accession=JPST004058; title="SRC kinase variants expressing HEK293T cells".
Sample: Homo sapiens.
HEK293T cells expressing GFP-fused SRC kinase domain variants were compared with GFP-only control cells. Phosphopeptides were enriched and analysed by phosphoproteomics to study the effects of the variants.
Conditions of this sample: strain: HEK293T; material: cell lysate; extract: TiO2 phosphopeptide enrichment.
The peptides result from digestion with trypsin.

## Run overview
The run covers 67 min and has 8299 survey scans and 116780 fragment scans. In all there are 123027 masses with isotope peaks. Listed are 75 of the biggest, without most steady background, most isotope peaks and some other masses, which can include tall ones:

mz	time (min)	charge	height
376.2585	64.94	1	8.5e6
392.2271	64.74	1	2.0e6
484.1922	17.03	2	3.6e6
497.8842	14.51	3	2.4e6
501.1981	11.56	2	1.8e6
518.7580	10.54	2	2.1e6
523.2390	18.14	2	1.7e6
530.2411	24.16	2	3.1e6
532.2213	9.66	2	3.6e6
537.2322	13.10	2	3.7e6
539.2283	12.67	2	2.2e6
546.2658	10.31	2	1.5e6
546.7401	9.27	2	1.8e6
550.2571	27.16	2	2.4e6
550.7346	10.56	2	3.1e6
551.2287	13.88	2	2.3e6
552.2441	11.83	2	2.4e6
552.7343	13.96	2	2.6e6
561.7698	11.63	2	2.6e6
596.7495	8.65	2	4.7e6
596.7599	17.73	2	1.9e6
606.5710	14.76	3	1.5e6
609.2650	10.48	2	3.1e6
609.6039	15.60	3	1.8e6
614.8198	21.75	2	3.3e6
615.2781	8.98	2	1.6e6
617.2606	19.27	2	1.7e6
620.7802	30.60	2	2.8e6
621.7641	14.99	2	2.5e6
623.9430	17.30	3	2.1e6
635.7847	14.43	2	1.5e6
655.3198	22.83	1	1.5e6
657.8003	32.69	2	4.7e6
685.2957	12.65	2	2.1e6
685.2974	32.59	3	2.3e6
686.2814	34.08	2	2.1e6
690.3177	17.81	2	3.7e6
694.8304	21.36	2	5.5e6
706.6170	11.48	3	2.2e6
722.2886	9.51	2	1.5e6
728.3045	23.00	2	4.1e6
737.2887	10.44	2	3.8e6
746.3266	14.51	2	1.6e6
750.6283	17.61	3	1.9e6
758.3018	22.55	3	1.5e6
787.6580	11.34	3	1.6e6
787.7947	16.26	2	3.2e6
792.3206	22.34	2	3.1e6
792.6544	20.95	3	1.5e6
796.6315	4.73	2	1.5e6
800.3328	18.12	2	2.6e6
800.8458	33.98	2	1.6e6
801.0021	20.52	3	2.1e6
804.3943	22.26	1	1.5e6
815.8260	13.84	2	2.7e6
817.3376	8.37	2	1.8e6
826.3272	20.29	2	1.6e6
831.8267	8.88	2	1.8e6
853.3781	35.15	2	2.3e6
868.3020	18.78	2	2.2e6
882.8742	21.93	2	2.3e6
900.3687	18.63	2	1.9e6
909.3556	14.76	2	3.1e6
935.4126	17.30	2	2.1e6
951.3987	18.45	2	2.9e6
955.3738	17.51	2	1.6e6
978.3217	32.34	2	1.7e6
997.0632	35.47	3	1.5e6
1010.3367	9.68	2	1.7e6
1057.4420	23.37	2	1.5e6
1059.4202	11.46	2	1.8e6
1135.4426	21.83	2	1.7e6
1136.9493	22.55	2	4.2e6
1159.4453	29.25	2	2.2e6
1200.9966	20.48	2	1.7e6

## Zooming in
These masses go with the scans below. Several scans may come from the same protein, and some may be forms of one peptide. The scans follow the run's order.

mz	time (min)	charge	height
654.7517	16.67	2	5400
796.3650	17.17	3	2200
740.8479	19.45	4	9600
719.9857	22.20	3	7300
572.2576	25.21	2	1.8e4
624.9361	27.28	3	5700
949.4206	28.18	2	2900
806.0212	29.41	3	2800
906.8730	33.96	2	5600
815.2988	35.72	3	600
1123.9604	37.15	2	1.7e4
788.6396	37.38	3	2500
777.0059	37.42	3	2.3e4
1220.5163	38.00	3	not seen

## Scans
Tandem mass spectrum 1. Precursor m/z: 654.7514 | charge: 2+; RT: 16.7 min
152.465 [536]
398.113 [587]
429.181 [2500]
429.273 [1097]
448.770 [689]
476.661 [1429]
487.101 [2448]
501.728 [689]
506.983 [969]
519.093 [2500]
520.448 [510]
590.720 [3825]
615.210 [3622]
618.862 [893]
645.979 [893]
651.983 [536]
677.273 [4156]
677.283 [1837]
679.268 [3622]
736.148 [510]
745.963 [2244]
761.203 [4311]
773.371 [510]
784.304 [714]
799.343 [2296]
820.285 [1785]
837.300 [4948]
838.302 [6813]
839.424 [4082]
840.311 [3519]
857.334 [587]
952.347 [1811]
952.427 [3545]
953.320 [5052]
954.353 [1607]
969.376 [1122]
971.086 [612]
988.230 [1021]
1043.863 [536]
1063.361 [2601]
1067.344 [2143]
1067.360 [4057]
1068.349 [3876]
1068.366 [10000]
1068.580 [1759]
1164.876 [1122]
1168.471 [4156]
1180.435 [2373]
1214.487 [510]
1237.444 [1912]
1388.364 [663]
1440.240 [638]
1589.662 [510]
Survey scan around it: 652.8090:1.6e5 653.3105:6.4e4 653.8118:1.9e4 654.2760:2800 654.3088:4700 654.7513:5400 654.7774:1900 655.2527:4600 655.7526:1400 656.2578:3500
Labelled peaks:
677.273  y5
837.300  y6 +C(+57.02)
476.661  y7 2+ +D
1067.344  y8 +D
1180.435  y9 +I
590.720  y9 2+
1237.444  y10 +G
1063.361  b9
820.285  y6-NH3
519.093  int(DC(+57.02)Y(+79.97))
Ranking:
1. AGIDDC(+57.02)Y(+79.97)TSAR (0.98)
Protein: Small ribosomal subunit protein uS5 (RPS2, P15880)

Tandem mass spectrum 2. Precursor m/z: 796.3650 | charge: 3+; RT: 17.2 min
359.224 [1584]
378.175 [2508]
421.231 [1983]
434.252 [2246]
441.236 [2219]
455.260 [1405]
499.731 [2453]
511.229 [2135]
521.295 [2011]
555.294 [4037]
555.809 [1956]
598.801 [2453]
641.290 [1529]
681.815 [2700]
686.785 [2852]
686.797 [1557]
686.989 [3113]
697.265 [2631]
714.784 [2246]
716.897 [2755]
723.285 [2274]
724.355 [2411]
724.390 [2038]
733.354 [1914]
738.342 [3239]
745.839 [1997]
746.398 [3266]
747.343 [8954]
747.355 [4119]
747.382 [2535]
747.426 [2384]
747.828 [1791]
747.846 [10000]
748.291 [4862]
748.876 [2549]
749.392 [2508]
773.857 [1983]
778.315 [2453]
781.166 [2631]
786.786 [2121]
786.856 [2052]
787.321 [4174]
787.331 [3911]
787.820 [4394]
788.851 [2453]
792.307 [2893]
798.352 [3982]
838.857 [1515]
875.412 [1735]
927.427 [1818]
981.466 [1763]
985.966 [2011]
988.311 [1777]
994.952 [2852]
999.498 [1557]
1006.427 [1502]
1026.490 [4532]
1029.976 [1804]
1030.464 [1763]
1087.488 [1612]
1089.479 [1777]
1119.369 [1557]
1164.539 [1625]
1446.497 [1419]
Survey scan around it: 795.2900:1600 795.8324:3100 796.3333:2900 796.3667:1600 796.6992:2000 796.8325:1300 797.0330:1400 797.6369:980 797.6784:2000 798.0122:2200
Labelled peaks:
421.231  y3 +HHK
1029.976  y18 2+
1087.488  y19 2+ +D
1026.490  b11
598.801  b13 2+ +AV
Ranking:
1. GGVDASGKPQEAVY(+79.97)GQNDIHHK (0.70)
2. another sequence or form (0.30)
Protein: Ras GTPase-activating protein-binding protein 2 (G3BP2, Q9UN86), if the peptide is right

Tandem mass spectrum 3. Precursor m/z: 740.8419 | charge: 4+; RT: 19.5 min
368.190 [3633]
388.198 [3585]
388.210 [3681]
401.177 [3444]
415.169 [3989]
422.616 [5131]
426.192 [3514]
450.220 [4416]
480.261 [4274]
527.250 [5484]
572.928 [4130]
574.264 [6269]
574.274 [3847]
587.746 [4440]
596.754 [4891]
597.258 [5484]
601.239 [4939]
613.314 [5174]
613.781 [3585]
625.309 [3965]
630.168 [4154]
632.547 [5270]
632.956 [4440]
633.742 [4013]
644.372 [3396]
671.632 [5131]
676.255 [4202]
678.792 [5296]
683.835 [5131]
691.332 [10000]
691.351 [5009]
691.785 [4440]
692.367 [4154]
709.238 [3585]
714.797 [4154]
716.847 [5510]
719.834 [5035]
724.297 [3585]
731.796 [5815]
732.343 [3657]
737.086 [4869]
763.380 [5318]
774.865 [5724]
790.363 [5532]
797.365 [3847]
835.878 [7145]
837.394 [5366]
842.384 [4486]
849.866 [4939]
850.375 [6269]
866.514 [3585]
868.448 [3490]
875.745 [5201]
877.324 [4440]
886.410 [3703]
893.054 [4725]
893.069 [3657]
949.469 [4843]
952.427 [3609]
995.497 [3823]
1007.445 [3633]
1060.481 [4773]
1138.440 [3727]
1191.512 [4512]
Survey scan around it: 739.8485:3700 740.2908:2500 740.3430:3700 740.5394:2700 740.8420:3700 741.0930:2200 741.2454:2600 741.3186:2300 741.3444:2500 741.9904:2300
Labelled peaks: none made
Ranking: no peptide assigned

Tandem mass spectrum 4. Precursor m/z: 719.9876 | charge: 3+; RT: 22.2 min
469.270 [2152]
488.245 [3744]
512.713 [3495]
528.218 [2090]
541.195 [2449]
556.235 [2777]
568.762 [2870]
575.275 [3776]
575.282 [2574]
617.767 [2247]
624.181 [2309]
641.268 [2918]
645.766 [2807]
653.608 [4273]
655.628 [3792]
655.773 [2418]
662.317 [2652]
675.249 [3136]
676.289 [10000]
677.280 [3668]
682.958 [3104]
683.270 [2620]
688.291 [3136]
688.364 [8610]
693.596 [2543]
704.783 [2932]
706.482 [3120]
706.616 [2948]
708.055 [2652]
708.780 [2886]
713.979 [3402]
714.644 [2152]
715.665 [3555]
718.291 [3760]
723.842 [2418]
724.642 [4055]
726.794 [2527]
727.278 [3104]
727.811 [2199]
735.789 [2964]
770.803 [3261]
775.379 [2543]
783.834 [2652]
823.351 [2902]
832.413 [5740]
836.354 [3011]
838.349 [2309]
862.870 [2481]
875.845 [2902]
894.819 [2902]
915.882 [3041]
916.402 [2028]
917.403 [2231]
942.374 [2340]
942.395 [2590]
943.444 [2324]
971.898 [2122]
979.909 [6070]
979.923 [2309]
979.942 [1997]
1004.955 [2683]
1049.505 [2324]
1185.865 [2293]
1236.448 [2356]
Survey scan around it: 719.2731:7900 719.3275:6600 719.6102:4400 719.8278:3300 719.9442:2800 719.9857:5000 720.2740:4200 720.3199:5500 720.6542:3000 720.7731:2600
Labelled peaks:
488.245  y4
575.275  y5 +S
688.364  y6 +L
775.379  y7 +S
832.413  y8 +G
735.789  b14 2+
943.444  y9-H2O
683.270  b13-H2O 2+
726.794  b14-H2O 2+
727.278  b14-NH3 2+
783.834  b15-NH3 2+
713.979  parent-H2O 3+
Ranking:
1. LSQS(+79.97)VYHGASSEGSLSPDTR (0.35)
2. LSQSVY(+79.97)HGASSEGSLSPDTR (0.25)
3. LS(+79.97)QSVYHGASSEGSLSPDTR (0.15)
4. LSQSVYHGAS(+79.97)SEGSLSPDTR (0.10)
5. another sequence or form (0.15)
Positional isomers that this scan does not fully resolve.
Protein: Actin-binding protein WASF3 (WASF3, Q9UPY6)

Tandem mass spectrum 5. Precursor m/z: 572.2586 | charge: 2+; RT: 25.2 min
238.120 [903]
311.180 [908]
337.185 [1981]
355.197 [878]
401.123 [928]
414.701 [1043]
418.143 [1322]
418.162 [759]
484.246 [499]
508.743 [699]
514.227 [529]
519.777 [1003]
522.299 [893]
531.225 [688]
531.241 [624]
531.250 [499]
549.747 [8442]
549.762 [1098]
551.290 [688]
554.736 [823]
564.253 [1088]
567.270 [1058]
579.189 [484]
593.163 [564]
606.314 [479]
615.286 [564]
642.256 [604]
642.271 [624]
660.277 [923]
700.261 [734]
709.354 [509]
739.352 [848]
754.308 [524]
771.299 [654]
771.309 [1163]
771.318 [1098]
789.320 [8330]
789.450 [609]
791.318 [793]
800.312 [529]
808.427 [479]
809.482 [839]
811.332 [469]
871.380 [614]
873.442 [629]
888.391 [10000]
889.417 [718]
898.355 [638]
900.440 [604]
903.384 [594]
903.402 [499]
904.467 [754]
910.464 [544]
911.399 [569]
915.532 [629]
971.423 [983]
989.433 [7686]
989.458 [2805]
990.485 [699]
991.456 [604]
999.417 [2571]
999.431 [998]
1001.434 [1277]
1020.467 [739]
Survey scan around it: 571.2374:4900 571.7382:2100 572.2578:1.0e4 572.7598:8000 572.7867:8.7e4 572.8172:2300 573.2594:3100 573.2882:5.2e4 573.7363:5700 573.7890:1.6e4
Labelled peaks:
418.143  y2 +Y(+79.97)R
531.241  y3 +L
660.277  y4 +E
789.320  y5 +E
355.197  b4
484.246  b5 +E
401.123  y2-NH3
642.271  y4-H2O
771.309  y5-H2O
337.185  b4-H2O
Ranking:
1. SPGLEELY(+79.97)R (0.98)
Protein: Cell cycle and apoptosis regulator protein 2 (CCAR2, Q8N163)

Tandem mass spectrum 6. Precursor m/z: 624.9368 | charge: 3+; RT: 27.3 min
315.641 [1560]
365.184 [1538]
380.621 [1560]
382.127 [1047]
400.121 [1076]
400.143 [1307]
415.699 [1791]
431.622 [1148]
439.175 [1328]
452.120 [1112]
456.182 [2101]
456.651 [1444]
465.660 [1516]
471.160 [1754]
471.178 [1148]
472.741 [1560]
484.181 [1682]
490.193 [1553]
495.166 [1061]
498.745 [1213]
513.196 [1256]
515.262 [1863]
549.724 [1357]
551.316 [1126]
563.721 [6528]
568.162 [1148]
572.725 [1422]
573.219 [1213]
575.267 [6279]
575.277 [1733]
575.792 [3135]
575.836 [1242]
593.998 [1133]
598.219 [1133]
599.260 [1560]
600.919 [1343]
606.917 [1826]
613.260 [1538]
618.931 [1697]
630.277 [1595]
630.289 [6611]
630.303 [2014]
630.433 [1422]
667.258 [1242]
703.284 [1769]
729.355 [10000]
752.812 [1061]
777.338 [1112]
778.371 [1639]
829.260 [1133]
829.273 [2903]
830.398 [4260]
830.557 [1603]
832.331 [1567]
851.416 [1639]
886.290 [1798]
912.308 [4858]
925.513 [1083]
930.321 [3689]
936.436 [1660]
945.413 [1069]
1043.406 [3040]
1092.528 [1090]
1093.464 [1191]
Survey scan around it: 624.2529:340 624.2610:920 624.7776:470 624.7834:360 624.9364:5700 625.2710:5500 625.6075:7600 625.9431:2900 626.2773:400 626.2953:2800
Labelled peaks:
630.289  y6
315.641  y6 2+
729.355  y7 +V
365.184  y7 2+
830.398  y8 +T
415.699  y8 2+
829.273  b6
930.321  b7 +T
465.660  b7 2+
1043.406  b8 +L
572.725  b9 2+ +T
613.260  y6-NH3
400.143  b3-H2O
832.331  b7-H3PO4
912.308  b7-H2O
456.651  b7-H2O 2+
945.413  b8-H3PO4
513.196  b8-H2O 2+
563.721  b9-H2O 2+
618.931  parent-H2O 3+
Ranking:
1. HLS(+79.97)PY(+79.97)ATLTVGDSSHK (0.90)
Protein: Extended synaptotagmin-1 (ESYT1, Q9BSJ8)

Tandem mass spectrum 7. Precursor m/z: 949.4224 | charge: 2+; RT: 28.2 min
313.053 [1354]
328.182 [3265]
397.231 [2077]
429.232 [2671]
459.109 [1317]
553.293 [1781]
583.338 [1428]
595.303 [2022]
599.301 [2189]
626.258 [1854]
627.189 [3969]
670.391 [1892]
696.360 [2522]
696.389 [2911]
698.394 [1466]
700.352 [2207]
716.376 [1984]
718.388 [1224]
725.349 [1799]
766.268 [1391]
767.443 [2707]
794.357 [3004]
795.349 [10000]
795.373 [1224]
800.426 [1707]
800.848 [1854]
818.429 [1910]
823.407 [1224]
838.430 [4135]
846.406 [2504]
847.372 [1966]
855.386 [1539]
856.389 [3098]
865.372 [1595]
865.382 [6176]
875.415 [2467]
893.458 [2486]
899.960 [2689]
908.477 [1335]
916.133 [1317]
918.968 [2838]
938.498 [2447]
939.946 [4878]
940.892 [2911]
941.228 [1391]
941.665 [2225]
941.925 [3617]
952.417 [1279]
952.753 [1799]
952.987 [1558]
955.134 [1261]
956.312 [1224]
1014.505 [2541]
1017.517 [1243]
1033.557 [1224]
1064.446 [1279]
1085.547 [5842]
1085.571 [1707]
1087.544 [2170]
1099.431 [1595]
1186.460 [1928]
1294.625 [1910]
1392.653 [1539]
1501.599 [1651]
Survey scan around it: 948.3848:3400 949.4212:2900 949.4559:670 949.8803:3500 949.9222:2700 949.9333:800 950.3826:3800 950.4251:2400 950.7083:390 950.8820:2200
Labelled peaks: none made
Ranking: none found

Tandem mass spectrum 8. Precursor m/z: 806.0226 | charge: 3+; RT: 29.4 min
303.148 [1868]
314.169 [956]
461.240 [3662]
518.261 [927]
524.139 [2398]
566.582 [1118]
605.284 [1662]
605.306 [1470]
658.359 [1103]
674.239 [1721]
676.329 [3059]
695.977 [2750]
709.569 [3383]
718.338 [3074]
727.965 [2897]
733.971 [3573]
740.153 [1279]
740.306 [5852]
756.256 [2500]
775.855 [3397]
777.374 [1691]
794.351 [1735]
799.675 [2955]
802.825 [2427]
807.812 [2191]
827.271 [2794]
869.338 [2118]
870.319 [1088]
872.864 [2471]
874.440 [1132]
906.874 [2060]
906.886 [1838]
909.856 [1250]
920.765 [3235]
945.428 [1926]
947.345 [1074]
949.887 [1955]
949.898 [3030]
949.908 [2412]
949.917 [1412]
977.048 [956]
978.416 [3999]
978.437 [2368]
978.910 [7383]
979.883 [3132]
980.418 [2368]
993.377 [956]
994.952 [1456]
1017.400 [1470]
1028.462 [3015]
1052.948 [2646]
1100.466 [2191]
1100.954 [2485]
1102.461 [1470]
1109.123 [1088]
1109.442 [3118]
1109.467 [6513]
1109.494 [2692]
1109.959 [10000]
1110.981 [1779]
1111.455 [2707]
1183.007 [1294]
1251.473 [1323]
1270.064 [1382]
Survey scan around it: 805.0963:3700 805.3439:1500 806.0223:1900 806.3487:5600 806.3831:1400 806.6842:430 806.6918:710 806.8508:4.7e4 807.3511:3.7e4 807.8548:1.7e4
Labelled peaks:
949.898  y16 2+
978.416  y17 2+ +G
1109.467  y19 2+ +DF
314.169  b3 +VVD
461.240  b4 +F
518.261  b5 +G
605.284  b6 +S
676.329  b7 +A
777.374  b8 +T
1100.466  y19-H2O 2+
1100.954  y19-NH3 2+
978.910  y17 2+ 13C
1109.959  y19 2+ 13C
Ranking:
1. VVDFGSATY(+79.97)DDEHHSTLVSTR (0.80)
2. VVDFGSATYDDEHHS(+79.97)TLVSTR (0.05)
3. another sequence or form (0.15)
Positional isomers that this scan does not fully resolve.
Protein: Dual specificity protein kinase CLK1 (CLK1, P49759) (or a close relative)

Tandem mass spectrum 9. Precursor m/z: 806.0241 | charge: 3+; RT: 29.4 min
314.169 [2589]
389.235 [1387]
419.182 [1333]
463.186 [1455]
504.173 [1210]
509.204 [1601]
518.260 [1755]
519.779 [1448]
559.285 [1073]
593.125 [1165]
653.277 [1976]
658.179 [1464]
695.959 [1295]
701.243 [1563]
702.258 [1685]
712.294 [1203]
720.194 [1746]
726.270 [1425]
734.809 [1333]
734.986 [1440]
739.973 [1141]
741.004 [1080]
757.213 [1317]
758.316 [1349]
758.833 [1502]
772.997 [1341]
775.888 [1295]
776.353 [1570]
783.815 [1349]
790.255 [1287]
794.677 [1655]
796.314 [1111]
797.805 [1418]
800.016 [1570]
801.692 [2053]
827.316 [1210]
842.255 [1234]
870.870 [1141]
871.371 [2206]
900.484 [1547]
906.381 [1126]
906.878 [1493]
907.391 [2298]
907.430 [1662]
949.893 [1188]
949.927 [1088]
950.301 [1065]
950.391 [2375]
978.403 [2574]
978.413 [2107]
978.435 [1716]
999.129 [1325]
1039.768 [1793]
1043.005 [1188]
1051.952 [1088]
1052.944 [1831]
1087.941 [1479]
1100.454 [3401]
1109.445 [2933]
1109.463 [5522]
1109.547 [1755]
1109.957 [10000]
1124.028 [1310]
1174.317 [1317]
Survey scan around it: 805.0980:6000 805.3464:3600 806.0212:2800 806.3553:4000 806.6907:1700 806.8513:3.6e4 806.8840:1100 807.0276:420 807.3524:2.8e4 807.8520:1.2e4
Labelled peaks:
900.484  y8
870.870  y14 2+
906.381  y15 2+ +A
949.893  y16 2+ +S
978.413  y17 2+ +G
1051.952  y18 2+ +F
1109.463  y19 2+ +D
739.973  y19 3+
772.997  y20 3+ +V
314.169  b3 +VVD
518.260  b5 +FG
827.316  b14 2+
1100.454  y19-H2O 2+
800.016  parent-H2O 3+
871.371  y14 2+ 13C
906.878  y15 2+ 13C
950.391  y16 2+ 13C
1109.957  y19 2+ 13C
Ranking:
1. VVDFGSATY(+79.97)DDEHHSTLVSTR (0.90)
Protein: Dual specificity protein kinase CLK1 (CLK1, P49759) (or a close relative)

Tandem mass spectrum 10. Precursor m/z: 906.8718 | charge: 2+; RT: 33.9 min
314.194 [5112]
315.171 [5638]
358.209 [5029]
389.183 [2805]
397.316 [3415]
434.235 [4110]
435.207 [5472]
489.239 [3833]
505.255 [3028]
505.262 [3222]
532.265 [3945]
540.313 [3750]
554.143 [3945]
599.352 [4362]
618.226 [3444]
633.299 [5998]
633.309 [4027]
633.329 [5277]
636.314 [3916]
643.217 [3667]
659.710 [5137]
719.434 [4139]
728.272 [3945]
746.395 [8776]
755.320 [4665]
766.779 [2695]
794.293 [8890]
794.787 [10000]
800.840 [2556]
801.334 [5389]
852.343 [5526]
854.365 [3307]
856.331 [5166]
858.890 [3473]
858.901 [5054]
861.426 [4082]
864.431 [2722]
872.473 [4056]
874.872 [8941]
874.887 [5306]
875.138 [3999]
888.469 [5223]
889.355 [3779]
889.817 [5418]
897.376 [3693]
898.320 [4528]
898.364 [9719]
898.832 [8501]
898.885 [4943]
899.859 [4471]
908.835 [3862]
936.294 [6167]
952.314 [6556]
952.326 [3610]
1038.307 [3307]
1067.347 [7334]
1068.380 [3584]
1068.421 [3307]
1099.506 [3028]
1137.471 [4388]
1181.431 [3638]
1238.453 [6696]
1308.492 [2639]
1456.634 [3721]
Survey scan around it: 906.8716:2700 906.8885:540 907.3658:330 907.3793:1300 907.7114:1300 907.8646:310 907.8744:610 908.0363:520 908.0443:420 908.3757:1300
Labelled peaks:
434.235  y4
952.326  y7 +DC(+57.02)Y(+79.97)
1067.347  y8 +D
1308.492  y11 +AGI
728.272  y12 2+ +M(+15.99)
505.255  b4
633.309  b6 +AG
746.395  b7 +I
861.426  b8 +D
874.872  parent-CH4SO 2+
898.364  parent-NH3 2+
Ranking:
1. LLMM(+15.99)AGIDDC(+57.02)Y(+79.97)TSAR (0.80)
2. LLM(+15.99)MAGIDDC(+57.02)Y(+79.97)TSAR (0.10)
Positional isomers that this scan does not fully resolve.
Protein: Small ribosomal subunit protein uS5 (RPS2, P15880)

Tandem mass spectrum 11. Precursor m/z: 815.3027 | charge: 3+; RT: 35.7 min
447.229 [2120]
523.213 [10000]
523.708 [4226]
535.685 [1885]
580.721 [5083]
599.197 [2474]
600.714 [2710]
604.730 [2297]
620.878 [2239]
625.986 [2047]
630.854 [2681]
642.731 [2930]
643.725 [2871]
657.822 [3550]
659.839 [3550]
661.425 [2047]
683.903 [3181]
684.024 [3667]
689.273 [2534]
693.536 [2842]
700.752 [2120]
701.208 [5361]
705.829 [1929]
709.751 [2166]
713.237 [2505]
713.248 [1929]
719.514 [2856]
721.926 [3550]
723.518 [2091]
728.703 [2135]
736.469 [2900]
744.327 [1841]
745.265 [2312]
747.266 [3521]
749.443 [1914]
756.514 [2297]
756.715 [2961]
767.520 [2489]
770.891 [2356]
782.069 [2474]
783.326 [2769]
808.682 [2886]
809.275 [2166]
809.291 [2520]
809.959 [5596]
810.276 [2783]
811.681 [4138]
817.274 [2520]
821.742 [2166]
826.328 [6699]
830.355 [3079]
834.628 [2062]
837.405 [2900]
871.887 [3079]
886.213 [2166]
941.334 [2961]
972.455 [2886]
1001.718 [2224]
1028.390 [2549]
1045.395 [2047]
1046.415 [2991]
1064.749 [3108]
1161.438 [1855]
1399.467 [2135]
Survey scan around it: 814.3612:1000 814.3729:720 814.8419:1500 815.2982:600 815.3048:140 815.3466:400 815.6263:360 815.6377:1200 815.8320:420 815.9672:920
Labelled peaks:
447.229  y4
1045.395  y9
523.213  y9 2+
580.721  y10 2+ +D
713.248  b5
826.328  b6 +L
642.731  b9 2+ +Y(+79.97)QS
1399.467  b10 +D
1028.390  y9-NH3
809.291  parent-H2O 3+
Ranking:
1. HY(+79.97)GFQLY(+79.97)QSDPSGNY(+79.97)GGWK (0.25)
2. another sequence or form (0.75)
Protein: Proteasome subunit alpha type-4 (PSMA4, P25789), if the peptide is right

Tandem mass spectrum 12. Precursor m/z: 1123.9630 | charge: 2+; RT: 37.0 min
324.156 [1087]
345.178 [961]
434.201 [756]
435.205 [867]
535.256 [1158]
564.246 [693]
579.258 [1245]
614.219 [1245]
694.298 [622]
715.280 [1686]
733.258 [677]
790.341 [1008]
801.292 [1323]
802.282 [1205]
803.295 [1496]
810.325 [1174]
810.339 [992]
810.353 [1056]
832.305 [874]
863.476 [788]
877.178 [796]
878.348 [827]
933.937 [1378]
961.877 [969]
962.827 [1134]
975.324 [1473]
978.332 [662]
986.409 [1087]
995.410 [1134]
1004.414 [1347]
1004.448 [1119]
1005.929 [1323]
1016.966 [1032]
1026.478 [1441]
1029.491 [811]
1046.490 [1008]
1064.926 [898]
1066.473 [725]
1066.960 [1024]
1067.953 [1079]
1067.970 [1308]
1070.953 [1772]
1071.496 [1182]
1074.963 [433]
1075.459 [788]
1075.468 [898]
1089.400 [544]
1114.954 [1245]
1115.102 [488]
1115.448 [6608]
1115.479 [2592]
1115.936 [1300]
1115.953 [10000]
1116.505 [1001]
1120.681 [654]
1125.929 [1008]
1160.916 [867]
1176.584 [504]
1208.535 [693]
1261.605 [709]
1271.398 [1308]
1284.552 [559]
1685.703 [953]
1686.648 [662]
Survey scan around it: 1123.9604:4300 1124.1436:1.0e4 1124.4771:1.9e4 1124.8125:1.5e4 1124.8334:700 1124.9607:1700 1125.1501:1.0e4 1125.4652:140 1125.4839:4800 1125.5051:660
Labelled peaks:
579.258  y5
694.298  y6 +D
1089.400  y9 +LS(+79.97)D
1029.491  b9
345.178  y3-H2O
878.348  y8-H3PO4
1685.703  b15-H3PO4
1074.963  parent-H3PO4 2+
1114.954  parent-H2O 2+
1115.448  parent-NH3 2+
1075.459  parent-H3PO4 2+ 13C
1075.468  parent-H3PO4 2+ 13C
1115.953  parent-NH3 2+ 13C
Ranking:
1. QLHLEGAS(+79.97)LELS(+79.97)DDDTESK (0.90)
Protein: Myosin-10 (MYH10, P35580)

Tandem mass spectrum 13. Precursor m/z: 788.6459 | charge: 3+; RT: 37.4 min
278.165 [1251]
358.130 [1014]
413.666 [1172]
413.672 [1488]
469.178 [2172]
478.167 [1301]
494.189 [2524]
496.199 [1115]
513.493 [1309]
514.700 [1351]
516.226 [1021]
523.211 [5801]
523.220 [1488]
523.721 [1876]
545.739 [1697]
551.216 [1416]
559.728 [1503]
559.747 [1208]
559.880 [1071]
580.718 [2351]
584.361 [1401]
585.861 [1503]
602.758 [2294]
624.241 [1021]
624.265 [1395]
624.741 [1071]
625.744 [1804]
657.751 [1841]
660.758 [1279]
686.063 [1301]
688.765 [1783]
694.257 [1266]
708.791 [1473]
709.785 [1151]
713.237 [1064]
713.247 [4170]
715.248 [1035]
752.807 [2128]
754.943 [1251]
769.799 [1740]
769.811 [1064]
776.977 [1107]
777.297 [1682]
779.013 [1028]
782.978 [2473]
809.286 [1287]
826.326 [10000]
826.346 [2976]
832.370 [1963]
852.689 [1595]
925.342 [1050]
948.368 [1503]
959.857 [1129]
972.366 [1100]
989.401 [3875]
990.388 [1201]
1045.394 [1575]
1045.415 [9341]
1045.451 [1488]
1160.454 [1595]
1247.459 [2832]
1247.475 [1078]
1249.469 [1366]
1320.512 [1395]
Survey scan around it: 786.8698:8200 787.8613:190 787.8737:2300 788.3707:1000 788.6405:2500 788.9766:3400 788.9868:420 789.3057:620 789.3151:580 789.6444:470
Labelled peaks:
948.368  y8
1045.415  y9 +P
523.211  y9 2+
1160.454  y10 +D
580.718  y10 2+
1247.475  y11 +S
624.241  y11 2+
769.799  y13 2+ +YQ
826.346  y14 2+ +L
713.247  b5
826.326  b6 +L
413.666  b6 2+
989.401  b7 +Y
708.791  b11 2+
514.700  y9-NH3 2+
809.286  b6-NH3
972.366  b7-NH3
782.978  parent-NH3 3+
494.189  int(YQSD)
624.741  y11 2+ 13C
Ranking:
1. HY(+79.97)GFQLYQSDPSGNY(+79.97)GGWK (0.90)
Protein: Proteasome subunit alpha type-4 (PSMA4, P25789)

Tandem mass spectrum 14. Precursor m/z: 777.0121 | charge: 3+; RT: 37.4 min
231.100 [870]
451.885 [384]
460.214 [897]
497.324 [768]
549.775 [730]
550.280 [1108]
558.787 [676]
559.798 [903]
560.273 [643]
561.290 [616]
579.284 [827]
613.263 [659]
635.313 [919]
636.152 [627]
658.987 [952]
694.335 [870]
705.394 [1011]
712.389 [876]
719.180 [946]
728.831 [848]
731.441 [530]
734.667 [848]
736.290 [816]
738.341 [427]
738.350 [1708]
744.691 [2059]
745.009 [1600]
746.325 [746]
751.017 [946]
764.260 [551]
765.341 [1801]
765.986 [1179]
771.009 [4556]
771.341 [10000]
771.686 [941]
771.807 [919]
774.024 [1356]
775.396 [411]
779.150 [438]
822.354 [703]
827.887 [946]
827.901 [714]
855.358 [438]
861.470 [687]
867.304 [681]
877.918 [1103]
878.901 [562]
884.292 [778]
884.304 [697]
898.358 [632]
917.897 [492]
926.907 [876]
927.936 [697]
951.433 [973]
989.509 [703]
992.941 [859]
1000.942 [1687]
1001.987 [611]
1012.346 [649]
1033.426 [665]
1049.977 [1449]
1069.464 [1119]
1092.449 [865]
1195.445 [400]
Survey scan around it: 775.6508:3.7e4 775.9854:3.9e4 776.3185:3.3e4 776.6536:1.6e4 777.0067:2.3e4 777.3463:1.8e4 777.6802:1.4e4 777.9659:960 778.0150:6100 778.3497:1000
Labelled peaks:
712.389  y6
558.787  y9 2+ +QEF
728.831  y11 2+ +PY(+79.97)
926.907  y14 2+ +TKS(+79.97)
1049.977  y16 2+ +VF
231.100  b2 +ET
549.775  y9-H2O 2+
550.280  y9-NH3 2+
877.918  y14-H3PO4 2+
917.897  y14-H2O 2+
951.433  y15-H3PO4 2+
560.273  b5-H2O
775.396  b7-H3PO4
855.358  b7-H2O
1195.445  b9-H2O
1033.426  b16-H2O 2+
771.009  parent-H2O 3+
771.341  parent-NH3 3+
636.152  int(S(+79.97)PY(+79.97)Q)
Ranking:
1. ETVFTKS(+79.97)PY(+79.97)QEFTDHLVK (0.60)
2. ETVFT(+79.97)KSPY(+79.97)QEFTDHLVK (0.25)
3. another sequence or form (0.15)
Positional isomers that this scan does not fully resolve.
Protein: Small ribosomal subunit protein uS5 (RPS2, P15880)

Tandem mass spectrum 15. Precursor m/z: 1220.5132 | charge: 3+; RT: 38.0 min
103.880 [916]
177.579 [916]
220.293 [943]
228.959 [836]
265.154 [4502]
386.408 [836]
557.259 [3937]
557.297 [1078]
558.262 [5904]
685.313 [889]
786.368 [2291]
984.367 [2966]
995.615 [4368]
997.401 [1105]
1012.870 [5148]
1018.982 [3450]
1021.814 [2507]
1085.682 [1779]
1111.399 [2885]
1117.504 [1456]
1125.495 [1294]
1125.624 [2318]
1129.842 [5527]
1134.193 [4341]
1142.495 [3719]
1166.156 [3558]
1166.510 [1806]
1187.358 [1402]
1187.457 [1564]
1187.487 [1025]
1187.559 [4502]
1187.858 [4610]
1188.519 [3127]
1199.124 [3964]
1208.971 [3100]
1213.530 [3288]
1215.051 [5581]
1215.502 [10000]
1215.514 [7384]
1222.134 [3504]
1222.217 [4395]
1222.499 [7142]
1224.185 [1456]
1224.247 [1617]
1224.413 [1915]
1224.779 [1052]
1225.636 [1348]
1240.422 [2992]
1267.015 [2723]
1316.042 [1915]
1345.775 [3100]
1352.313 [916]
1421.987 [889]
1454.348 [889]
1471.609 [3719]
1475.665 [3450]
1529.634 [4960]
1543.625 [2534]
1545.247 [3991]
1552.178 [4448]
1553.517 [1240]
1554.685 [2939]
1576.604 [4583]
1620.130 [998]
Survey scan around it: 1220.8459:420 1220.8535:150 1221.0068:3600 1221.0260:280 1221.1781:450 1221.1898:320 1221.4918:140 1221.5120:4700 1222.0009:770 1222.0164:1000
Labelled peaks:
557.259  y5
685.313  y6 +Q
786.368  y7 +T
1125.495  b20 2+
1208.971  b21 2+ +S(+79.97)
1316.042  b23 2+ +DV
1543.625  b27-NH3 2+
1187.858  parent-H3PO4 3+
Ranking:
1. QLHLEGASLELS(+79.97)DDDTESKTS(+79.97)DVNETQPPQSE (0.15)
2. QLHLEGASLELSDDDTES(+79.97)KTS(+79.97)DVNETQPPQSE (0.10)
3. QLHLEGAS(+79.97)LELSDDDTESKTS(+79.97)DVNETQPPQSE (0.05)
4. QLHLEGASLELSDDDT(+79.97)ESKTS(+79.97)DVNETQPPQSE (0.05)
5. another sequence or form (0.65)
Positional isomers that this scan does not fully resolve.
Protein: Myosin-10 (MYH10, P35580), if the peptide is right

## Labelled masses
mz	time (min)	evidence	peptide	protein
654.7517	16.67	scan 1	AGIDDC(+57.02)Y(+79.97)TSAR	RPS2
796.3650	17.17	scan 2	GGVDASGKPQEAVY(+79.97)GQNDIHHK (uncertain)	G3BP2, if the peptide is right
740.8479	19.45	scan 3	unassigned	-
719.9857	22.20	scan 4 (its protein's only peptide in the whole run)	LSQS(+79.97)VYHGASSEGSLSPDTR (site uncertain)	WASF3 (rests on one peptide)
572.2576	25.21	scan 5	SPGLEELY(+79.97)R	CCAR2
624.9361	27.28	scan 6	HLS(+79.97)PY(+79.97)ATLTVGDSSHK	ESYT1
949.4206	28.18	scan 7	unassigned	-
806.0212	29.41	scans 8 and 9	VVDFGSATY(+79.97)DDEHHSTLVSTR	CLK1 (or a close relative)
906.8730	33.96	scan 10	LLMM(+15.99)AGIDDC(+57.02)Y(+79.97)TSAR (site uncertain)	RPS2
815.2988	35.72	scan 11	HY(+79.97)GFQLY(+79.97)QSDPSGNY(+79.97)GGWK (only a guess)	PSMA4, if the peptide is right
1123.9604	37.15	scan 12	QLHLEGAS(+79.97)LELS(+79.97)DDDTESK	MYH10
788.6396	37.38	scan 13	HY(+79.97)GFQLYQSDPSGNY(+79.97)GGWK	PSMA4
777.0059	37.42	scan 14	ETVFTKS(+79.97)PY(+79.97)QEFTDHLVK (site uncertain)	RPS2
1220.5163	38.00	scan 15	QLHLEGASLELS(+79.97)DDDTESKTS(+79.97)DVNETQPPQSE (only a guess)	MYH10, if the peptide is right

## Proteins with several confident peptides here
- Scans 1, 10 and 14: 3 peptides of Small ribosomal subunit protein uS5 (RPS2, P15880). These scans cover residues 213-227 and 258-275 of its 293 residues.